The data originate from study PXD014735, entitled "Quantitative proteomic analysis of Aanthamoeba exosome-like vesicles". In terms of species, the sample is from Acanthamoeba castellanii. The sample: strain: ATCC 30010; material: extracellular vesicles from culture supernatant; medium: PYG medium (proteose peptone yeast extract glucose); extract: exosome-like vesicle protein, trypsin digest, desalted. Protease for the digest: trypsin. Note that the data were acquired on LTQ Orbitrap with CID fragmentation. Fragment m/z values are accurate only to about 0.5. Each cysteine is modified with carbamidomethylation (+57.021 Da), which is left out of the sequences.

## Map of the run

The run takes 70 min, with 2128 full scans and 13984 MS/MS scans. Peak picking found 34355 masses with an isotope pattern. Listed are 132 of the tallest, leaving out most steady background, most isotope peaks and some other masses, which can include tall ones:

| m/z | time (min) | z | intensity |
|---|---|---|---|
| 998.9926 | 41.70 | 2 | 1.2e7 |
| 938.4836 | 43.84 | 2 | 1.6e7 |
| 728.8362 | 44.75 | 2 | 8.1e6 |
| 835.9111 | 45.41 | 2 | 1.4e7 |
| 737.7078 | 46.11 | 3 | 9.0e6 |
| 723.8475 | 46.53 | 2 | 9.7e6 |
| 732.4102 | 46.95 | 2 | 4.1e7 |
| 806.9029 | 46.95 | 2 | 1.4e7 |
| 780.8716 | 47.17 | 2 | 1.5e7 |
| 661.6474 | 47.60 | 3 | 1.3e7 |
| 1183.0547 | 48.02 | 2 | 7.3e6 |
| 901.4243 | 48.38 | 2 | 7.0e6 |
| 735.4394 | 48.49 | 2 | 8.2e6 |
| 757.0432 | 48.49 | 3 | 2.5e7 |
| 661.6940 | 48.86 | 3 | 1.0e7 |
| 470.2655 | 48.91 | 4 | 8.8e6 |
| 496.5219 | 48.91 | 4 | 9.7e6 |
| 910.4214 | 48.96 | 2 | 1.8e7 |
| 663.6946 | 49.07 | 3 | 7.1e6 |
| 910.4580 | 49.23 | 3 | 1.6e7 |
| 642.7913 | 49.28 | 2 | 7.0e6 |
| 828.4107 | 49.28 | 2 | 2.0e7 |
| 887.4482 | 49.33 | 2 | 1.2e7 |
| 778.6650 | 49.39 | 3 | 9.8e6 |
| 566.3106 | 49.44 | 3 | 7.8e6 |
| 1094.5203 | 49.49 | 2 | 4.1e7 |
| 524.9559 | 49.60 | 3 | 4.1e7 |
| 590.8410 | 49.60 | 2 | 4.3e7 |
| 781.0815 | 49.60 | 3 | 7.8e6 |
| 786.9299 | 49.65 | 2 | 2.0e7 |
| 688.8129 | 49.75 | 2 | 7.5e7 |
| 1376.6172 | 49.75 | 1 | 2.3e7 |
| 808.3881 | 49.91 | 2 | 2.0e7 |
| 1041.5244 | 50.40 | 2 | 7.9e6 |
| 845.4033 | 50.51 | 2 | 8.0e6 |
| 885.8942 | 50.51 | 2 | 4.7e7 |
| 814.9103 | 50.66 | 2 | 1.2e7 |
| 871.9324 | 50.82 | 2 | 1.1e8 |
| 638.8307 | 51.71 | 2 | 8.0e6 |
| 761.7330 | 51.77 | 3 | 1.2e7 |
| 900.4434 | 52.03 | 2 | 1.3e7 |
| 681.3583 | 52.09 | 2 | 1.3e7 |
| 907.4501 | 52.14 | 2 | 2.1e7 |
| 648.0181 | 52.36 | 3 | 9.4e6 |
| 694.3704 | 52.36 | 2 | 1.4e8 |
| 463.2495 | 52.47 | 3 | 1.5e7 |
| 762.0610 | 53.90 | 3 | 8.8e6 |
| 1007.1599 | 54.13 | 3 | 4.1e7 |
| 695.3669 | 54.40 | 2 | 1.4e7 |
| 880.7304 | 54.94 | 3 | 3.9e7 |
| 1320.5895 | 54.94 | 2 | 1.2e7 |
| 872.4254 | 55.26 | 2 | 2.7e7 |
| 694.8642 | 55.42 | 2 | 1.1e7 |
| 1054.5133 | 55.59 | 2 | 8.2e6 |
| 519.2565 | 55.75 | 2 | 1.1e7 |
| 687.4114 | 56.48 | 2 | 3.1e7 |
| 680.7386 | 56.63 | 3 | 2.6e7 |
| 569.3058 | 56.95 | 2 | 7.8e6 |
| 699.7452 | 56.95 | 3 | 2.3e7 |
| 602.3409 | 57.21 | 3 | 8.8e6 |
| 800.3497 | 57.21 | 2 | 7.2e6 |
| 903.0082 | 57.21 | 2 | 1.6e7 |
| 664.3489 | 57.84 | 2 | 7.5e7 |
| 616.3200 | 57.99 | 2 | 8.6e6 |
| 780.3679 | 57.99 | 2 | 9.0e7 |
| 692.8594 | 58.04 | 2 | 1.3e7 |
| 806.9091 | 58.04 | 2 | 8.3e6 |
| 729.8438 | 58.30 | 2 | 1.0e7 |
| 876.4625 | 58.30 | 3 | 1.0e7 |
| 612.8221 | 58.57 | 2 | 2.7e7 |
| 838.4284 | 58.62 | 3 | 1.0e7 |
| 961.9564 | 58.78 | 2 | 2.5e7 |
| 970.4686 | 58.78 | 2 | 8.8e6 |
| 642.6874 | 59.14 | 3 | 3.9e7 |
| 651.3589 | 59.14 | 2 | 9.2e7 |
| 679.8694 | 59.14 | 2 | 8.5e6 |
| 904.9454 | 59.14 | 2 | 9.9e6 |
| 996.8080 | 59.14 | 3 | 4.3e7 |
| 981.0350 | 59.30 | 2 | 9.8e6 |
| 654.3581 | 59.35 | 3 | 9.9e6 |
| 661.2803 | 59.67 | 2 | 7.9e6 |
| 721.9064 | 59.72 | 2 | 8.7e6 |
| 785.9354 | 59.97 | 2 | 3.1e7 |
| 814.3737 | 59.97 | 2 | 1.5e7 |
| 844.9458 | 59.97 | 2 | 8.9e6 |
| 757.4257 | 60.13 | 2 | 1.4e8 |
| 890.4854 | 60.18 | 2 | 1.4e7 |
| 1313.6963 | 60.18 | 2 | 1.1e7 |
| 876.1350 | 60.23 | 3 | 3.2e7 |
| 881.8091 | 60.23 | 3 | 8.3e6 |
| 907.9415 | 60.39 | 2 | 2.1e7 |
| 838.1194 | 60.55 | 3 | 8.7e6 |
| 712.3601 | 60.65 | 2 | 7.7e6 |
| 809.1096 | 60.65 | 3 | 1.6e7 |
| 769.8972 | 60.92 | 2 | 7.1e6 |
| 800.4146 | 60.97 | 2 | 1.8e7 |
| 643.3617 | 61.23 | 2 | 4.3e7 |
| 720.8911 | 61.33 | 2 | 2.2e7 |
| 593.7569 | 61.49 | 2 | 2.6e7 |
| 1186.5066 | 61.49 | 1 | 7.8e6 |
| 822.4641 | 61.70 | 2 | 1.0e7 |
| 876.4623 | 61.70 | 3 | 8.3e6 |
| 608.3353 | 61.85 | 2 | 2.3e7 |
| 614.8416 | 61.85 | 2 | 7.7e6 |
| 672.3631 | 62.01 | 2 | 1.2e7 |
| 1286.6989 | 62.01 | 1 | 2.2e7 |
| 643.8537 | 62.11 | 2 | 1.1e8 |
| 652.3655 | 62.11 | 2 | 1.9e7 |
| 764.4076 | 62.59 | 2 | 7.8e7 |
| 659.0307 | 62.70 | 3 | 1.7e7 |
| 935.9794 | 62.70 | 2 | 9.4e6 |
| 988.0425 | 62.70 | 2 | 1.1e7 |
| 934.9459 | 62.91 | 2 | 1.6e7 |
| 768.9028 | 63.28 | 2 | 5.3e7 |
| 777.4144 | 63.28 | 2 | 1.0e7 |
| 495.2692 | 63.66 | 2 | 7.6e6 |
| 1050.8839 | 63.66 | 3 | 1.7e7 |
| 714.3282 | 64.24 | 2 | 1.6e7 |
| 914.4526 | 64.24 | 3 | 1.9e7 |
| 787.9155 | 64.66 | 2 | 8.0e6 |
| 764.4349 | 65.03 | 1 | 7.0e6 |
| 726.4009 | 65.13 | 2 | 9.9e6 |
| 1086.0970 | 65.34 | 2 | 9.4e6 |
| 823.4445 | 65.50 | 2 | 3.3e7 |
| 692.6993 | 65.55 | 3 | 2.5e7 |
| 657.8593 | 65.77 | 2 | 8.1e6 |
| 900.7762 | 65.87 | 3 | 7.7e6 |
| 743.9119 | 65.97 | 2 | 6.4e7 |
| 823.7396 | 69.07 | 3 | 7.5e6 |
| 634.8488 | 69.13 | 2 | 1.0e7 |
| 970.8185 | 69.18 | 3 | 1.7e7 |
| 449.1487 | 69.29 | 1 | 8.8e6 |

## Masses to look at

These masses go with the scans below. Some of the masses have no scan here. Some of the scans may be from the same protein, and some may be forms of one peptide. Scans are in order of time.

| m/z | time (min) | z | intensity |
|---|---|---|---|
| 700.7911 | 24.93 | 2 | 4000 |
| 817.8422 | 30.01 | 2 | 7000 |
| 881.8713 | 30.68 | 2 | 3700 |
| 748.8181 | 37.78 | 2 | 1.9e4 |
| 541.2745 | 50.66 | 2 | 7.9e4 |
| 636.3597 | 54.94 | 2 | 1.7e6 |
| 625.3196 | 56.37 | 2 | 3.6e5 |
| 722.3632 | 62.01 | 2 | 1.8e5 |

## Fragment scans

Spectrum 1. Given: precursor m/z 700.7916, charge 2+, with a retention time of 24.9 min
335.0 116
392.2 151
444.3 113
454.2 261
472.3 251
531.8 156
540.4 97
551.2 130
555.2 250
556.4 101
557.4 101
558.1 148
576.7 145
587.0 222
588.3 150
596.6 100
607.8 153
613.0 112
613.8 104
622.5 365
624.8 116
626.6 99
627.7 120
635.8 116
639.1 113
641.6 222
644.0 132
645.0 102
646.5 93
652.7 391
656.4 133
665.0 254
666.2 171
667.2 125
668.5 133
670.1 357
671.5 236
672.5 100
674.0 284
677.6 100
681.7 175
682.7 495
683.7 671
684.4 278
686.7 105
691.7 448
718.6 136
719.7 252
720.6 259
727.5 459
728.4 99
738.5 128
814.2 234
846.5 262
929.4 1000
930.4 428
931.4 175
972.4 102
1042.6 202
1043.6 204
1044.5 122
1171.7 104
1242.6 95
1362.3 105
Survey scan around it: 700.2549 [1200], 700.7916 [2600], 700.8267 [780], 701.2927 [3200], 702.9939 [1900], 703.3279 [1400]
Annotation: y2+ (335.0), y3+ (392.2), y4+ (555.2), y5+ (670.1), y6+ (727.5), y7+ (814.2), y8+ (929.4), y9+ (1042.6), y11+ (1242.6), b5+ (472.3), b9+ (846.5), b5-H2O+ (454.2), a5+ (444.3), b7-H2O+ or y12-H2O++ (656.4), prec-H2O++ (691.7), y4+ isotope (556.4), y6+ isotope (728.4), y8+ isotope (930.4)
Candidate: ASAEIDSGDYGCR, probability 0.99

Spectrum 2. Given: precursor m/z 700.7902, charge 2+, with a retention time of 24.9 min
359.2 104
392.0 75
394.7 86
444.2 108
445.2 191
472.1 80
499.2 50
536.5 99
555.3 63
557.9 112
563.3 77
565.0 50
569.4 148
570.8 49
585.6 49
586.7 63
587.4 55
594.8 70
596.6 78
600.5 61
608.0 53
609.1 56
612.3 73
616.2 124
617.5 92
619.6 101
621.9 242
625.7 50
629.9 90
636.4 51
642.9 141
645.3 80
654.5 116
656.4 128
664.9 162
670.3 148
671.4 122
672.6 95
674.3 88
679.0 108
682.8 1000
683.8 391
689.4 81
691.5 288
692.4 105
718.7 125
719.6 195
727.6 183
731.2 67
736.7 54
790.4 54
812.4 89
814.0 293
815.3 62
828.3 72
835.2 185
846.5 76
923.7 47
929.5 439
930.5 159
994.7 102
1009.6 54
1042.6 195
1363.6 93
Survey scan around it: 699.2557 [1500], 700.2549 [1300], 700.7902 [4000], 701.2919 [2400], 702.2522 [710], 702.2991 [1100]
Same precursor as scan 1 and at about the same time. The peaks in common include that scan's b9+, y4+, y5+, y6+, y8+ and y9+.
Annotation: y4+ (555.3), y5+ (670.3), y6+ (727.6), y8+ (929.5), y9+ (1042.6), y11++ (621.9), b4+ (359.2), b7+ (674.3), b8+ (731.2), b9+ (846.5), b10+ (1009.6), b6-H2O+ (569.4), b7-H2O+ (656.4), b9-H2O+ (828.3), y8+ isotope (930.5)
Candidate: ASAEIDSGDYGCR, probability 0.99

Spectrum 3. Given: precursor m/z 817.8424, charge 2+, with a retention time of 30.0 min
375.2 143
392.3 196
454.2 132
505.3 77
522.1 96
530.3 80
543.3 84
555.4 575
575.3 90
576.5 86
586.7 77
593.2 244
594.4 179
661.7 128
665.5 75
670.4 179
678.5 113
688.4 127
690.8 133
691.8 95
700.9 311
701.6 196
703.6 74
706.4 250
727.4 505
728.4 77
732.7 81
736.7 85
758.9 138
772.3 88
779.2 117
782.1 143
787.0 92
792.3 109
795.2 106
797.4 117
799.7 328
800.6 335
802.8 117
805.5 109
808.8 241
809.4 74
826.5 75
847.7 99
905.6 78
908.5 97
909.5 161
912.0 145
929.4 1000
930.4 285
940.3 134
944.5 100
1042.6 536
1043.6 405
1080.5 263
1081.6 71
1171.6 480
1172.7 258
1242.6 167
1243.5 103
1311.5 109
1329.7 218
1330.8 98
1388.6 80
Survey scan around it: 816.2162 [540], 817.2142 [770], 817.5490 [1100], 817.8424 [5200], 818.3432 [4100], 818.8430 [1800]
Compared with scan 1, the neutral mass is about 234.10 Da heavier. Shared peaks include scan 1's y3+, y4+, y5+, y6+, y8+, y9+ and y11+. Moved by the same mass: that scan's b5+ to 706.4 (b7+ here), b9+ to 1080.5 (b11+ here).
Annotation: y3+ (392.3), y4+ (555.4), y5+ (670.4), y6+ (727.4), y8+ (929.4), y9+ (1042.6), y9++ (522.1), y10+ (1171.6), y11+ (1242.6), y12+ (1329.7), y12++ (665.5), y13++ (700.9), b6+ (593.2), b7+ (706.4), b9+ (908.5), b11+ (1080.5), y7-NH3+ (797.4), b6-H2O+ (575.3), b7-H2O+ (688.4), b4-H2O+ or y3-NH3+ (375.2), y6+ isotope (728.4), y8+ isotope (930.4), y9+ isotope (1043.6), b11+ isotope (1081.6), y10+ isotope (1172.7), y12+ isotope (1330.8)
Candidate: AYASAEIDSGDYGCR, probability 0.99

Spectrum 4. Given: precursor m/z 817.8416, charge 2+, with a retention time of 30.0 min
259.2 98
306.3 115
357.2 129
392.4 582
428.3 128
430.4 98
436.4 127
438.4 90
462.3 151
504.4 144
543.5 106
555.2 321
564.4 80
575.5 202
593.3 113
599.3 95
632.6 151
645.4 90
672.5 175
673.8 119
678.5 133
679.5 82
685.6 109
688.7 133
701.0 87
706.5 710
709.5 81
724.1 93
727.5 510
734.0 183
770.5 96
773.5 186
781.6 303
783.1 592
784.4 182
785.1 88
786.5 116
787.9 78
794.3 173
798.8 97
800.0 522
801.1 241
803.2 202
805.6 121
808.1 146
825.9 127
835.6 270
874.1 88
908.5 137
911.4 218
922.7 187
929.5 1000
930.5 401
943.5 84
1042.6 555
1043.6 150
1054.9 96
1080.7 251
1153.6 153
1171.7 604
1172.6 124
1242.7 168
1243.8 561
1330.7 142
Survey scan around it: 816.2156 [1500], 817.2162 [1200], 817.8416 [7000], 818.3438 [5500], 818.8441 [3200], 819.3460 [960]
Same precursor as scan 3 and at about the same time. The peaks in common include scan 3's y3+, y4+, y6+, y8+, y9+, y10+, y11+ and y13++.
Annotation: y3+ (392.4), y4+ (555.2), y6+ (727.5), y8+ (929.5), y9+ (1042.6), y10+ (1171.7), y11+ (1242.7), y13++ (701.0), b3+ (306.3), b6+ (593.3), b7+ (706.5), b9+ (908.5), b11+ (1080.7), b12+ (1243.8), y10-H2O+ (1153.6), b6-H2O+ (575.5), a5+ (436.4), y8+ isotope (930.5), y9+ isotope (1043.6), y10+ isotope (1172.6)
Candidate: AYASAEIDSGDYGCR, probability 0.99

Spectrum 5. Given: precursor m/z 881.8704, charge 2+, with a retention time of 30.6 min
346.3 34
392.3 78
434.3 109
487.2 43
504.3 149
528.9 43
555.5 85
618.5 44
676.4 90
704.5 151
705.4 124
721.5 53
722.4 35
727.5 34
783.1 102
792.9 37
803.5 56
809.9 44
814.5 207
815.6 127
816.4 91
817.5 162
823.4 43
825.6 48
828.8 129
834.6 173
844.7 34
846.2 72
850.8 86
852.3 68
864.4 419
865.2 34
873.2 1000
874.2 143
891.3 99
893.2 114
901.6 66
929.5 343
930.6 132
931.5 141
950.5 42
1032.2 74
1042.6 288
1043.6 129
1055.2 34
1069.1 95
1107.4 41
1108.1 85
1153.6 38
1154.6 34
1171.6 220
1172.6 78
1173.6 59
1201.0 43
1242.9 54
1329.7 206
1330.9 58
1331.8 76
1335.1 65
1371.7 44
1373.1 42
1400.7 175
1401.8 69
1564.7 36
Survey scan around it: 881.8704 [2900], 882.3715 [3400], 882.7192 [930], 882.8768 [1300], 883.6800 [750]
Against scan 3, this peptide measures about 128.06 Da heavier. The peaks in common include that scan's y3+, y4+, y6+, y8+, y9+, y10+ and y12+. Moved by the same mass: scan 3's b6+ to 721.5 (b7+ here), b7+ to 834.6 (b8+ here).
Annotation: y3+ (392.3), y4+ (555.5), y6+ (727.5), y7+ (814.5), y8+ (929.5), y9+ (1042.6), y10+ (1171.6), y12+ (1329.7), y13+ (1400.7), b4+ (434.3), b7+ (721.5), b8+ (834.6), b13+ (1371.7), y10-H2O+ (1153.6), b3-NH3+ (346.3), b5-NH3+ (504.3), b7-NH3+ (704.5), b8-NH3+ (817.5), b9-H2O+ (931.5), prec-H2O++ (873.2), y7+ isotope (815.6), y8+ isotope (930.6), y9+ isotope (1043.6), y10+ isotope (1172.6), y12+ isotope (1330.9), y13+ isotope (1401.8)
Candidate: QAYASAEIDSGDYGCR, probability 0.99

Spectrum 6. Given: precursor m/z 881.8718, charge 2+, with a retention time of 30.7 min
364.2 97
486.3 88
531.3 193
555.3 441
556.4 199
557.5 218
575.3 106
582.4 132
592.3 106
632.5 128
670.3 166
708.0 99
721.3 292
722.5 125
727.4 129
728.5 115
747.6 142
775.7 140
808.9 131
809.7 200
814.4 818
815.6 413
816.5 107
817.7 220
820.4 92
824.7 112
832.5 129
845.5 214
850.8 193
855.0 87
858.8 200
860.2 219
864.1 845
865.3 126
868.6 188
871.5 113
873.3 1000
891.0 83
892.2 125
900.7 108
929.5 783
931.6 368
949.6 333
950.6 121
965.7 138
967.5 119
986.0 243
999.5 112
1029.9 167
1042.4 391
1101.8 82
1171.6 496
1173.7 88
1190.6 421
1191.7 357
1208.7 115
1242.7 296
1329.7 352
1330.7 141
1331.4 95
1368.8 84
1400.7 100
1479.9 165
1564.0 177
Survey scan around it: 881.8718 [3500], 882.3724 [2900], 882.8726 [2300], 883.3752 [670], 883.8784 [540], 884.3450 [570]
Same precursor as scan 5 and at about the same time. The peaks in common include that scan's y4+, y6+, y7+, y8+, y9+, y10+, y12+ and y13+.
Annotation: y4+ (555.3), y5+ (670.3), y6+ (727.4), y7+ (814.4), y8+ (929.5), y9+ (1042.4), y10+ (1171.6), y11+ (1242.7), y12+ (1329.7), y13+ (1400.7), b6+ (592.3), b7+ (721.3), b9+ (949.6), b12+ (1208.7), b6-NH3+ (575.3), b9-H2O+ (931.6), b12-H2O+ (1190.6), prec-H2O++ (873.3), y4+ isotope (556.4), b7+ isotope (722.5), b9+ isotope (950.6), b12-H2O+ isotope (1191.7), y12+ isotope (1330.7)
Candidate: QAYASAEIDSGDYGCR, probability 0.99

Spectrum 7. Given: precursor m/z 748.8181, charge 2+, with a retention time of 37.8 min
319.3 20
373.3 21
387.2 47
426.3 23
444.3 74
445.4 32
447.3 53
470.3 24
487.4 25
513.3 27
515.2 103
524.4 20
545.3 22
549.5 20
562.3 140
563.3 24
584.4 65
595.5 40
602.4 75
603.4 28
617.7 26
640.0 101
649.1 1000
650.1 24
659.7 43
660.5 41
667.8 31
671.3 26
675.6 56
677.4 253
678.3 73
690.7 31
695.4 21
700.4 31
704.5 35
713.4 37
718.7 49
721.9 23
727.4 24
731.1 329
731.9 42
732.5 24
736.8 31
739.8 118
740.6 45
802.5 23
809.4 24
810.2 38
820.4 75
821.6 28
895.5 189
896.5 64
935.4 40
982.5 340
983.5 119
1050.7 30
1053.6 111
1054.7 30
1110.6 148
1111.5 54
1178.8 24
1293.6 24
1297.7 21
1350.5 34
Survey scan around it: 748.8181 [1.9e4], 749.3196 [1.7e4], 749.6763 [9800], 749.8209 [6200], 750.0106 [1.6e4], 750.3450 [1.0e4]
Annotation: y3+ (319.3), y5+ (447.3), y6+ (562.3), y7+ (677.4), y9+ (895.5), y10+ (982.5), y11+ (1053.6), y12+ (1110.6), y13++ (649.1), y14++ (713.4), b3+ (387.2), b4+ (444.3), b5+ (515.2), b6+ (602.4), b8+ (820.4), b9+ (935.4), b13+ (1293.6), y4-NH3+ (373.3), y6-NH3+ (545.3), y13-H2O++ (640.0), b4-H2O+ (426.3), b6-H2O+ (584.4), b8-H2O+ (802.5), a5+ (487.4), prec-H2O++ (739.8), y6+ isotope (563.3), b6+ isotope (603.4), y7+ isotope (678.3), b8+ isotope (821.6), y9+ isotope (896.5), y10+ isotope (983.5), y11+ isotope (1054.7), y12+ isotope (1111.5)
Candidate: AEWGASFADDGADGK, probability 0.99

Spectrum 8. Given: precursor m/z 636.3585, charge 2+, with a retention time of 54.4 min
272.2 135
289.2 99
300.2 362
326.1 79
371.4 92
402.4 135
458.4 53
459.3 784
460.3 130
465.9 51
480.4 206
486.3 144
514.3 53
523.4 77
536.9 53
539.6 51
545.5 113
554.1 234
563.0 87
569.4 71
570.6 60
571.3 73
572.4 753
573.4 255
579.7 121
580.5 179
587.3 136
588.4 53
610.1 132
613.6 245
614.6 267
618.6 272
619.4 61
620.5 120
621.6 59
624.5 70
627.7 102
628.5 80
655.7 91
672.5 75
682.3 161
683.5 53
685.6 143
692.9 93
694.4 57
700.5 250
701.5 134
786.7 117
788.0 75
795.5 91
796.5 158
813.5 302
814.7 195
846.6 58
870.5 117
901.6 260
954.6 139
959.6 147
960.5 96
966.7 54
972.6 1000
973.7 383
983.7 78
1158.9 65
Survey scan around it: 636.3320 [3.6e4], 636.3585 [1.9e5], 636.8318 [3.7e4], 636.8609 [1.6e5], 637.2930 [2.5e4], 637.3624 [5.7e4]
Annotation: y2+ (289.2), y3+ (402.4), y4+ (459.3), y5+ (572.4), y6+ (685.6), y7+ (786.7), y8+ (901.6), y9+ (972.6), b2+ (300.2), b3+ (371.4), b4+ (486.3), b5+ (587.3), b6+ (700.5), b7+ (813.5), b8+ (870.5), b9+ (983.7), y9-H2O+ (954.6), b5-H2O+ (569.4), b7-H2O+ (795.5), a4+ (458.4), a6+ (672.5), a2+ or y2-NH3+ (272.2), y4+ isotope (460.3), y5+ isotope (573.4), b5+ isotope (588.4), b6+ isotope (701.5), b7+ isotope (814.7), y9+ isotope (973.7)
Candidate: IWADTILGLNR, probability 0.99

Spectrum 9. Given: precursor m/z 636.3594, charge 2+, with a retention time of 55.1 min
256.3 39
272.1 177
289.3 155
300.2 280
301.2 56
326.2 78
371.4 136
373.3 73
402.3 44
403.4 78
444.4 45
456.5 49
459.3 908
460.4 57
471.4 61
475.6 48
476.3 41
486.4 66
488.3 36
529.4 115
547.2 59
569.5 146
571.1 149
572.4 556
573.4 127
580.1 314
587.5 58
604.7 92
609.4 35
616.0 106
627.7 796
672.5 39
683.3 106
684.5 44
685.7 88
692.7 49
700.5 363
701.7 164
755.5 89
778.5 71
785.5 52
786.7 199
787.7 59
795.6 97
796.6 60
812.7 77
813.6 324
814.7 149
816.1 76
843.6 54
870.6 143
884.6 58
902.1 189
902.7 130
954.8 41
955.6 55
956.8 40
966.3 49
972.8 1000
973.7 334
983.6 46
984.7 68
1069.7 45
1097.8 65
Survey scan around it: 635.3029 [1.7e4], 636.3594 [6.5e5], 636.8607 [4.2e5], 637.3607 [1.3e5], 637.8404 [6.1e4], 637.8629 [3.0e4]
Same precursor as scan 8. Shared peaks include scan 8's b9+, y2+, y3+, y4+, y5+, y6+, y7+ and y9+.
Annotation: y2+ (289.3), y3+ (402.3), y4+ (459.3), y5+ (572.4), y6+ (685.7), y7+ (786.7), y9+ (972.8), y10++ (580.1), b2+ (300.2), b3+ (371.4), b4+ (486.4), b5+ (587.5), b6+ (700.5), b7+ (813.6), b8+ (870.6), b9+ (983.6), b10+ (1097.8), y8-NH3+ (884.6), y10-H2O++ (571.1), b5-H2O+ (569.5), b7-H2O+ (795.6), a10+ (1069.7), a2+ or y2-NH3+ (272.1), prec-H2O++ (627.7), y4+ isotope (460.4), y5+ isotope (573.4), b6+ isotope (701.7), y7+ isotope (787.7), b7-H2O+ isotope (796.6), b7+ isotope (814.7), y9+ isotope (973.7)
Candidate: IWADTILGLNR, probability 0.99

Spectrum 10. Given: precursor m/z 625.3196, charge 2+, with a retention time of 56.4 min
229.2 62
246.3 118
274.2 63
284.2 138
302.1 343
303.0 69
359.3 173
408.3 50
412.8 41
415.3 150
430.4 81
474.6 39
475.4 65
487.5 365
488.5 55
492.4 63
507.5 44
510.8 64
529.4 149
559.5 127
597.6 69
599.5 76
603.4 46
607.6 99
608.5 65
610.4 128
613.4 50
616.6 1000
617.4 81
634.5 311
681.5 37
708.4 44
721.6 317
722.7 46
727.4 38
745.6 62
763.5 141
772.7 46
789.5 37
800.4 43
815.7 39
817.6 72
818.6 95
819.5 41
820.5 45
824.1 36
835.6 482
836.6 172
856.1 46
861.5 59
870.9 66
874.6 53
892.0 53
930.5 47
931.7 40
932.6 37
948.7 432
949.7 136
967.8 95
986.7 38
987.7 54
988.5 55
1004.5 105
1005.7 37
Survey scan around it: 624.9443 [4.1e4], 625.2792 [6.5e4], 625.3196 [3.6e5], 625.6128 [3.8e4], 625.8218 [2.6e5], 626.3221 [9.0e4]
Annotation: y2+ (246.3), y3+ (359.3), y4+ (430.4), y5+ (487.5), y6+ (634.5), y7+ (721.6), y8+ (835.6), y9+ (948.7), b2+ (302.1), b3+ (415.3), b4+ (529.4), b6+ (763.5), b7+ (820.5), y2-NH3+ (229.2), y8-H2O+ (817.6), y8-NH3+ (818.6), b2-H2O+ (284.2), b6-H2O+ (745.6), a2+ (274.2), prec-H2O++ (616.6), y5+ isotope (488.5), y7+ isotope (722.7), y8-NH3+ isotope (819.5), y8+ isotope (836.6), y9+ isotope (949.7)
Candidate: DWLNSFGAIAR, probability 0.99

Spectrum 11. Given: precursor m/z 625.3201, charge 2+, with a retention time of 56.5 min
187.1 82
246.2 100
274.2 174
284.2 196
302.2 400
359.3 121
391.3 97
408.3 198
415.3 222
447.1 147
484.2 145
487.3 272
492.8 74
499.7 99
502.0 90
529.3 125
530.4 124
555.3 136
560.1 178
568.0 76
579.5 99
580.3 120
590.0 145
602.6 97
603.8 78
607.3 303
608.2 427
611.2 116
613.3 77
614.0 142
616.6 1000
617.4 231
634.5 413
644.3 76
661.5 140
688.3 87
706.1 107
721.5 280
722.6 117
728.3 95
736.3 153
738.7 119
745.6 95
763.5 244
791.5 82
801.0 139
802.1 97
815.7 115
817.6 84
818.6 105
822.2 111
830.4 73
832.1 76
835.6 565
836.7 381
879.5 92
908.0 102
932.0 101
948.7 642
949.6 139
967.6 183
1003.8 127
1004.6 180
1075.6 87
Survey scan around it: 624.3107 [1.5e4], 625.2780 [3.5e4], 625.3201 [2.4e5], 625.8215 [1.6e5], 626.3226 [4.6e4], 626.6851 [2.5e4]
The same precursor as scan 10 and at about the same time. The peaks in common include that scan's b6+, y2+, y3+, y5+, y6+, y7+, y8+ and y9+.
Annotation: y2+ (246.2), y3+ (359.3), y5+ (487.3), y6+ (634.5), y7+ (721.5), y8+ (835.6), y9+ (948.7), y10++ (568.0), b2+ (302.2), b3+ (415.3), b4+ (529.3), b6+ (763.5), b9+ (1004.6), b10+ (1075.6), y8-H2O+ (817.6), b2-H2O+ (284.2), a2+ (274.2), prec-H2O++ (616.6), y7+ isotope (722.6), y8+ isotope (836.7), y9+ isotope (949.6)
Candidate: DWLNSFGAIAR, probability 0.99

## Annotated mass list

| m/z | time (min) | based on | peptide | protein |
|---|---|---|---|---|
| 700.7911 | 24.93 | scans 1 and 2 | ASAEIDSGDYGCR | Inosine-uridine preferring nucleoside hydrolase (L8H1F8) |
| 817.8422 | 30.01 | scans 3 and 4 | AYASAEIDSGDYGCR | Inosine-uridine preferring nucleoside hydrolase (L8H1F8) |
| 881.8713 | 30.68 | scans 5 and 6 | QAYASAEIDSGDYGCR | Inosine-uridine preferring nucleoside hydrolase (L8H1F8) |
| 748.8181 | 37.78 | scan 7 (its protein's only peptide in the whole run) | AEWGASFADDGADGK | Serine proteinase (L8H1H6) (rests on one peptide) |
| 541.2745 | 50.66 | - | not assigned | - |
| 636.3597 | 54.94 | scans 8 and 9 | IWADTILGLNR | Inosine-uridine preferring nucleoside hydrolase (L8H1F8) |
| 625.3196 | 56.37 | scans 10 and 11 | DWLNSFGAIAR | Inosine-uridine preferring nucleoside hydrolase (L8H1F8) |
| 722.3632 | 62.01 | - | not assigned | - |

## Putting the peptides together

- Scans 1, 2, 3, 4, 5, 6, 8, 9, 10 and 11: 5 peptides of Inosine-uridine preferring nucleoside hydrolase (ACA1_265490, L8H1F8). These scans cover residues 73-88, 101-111 and 213-223 of its 306 residues.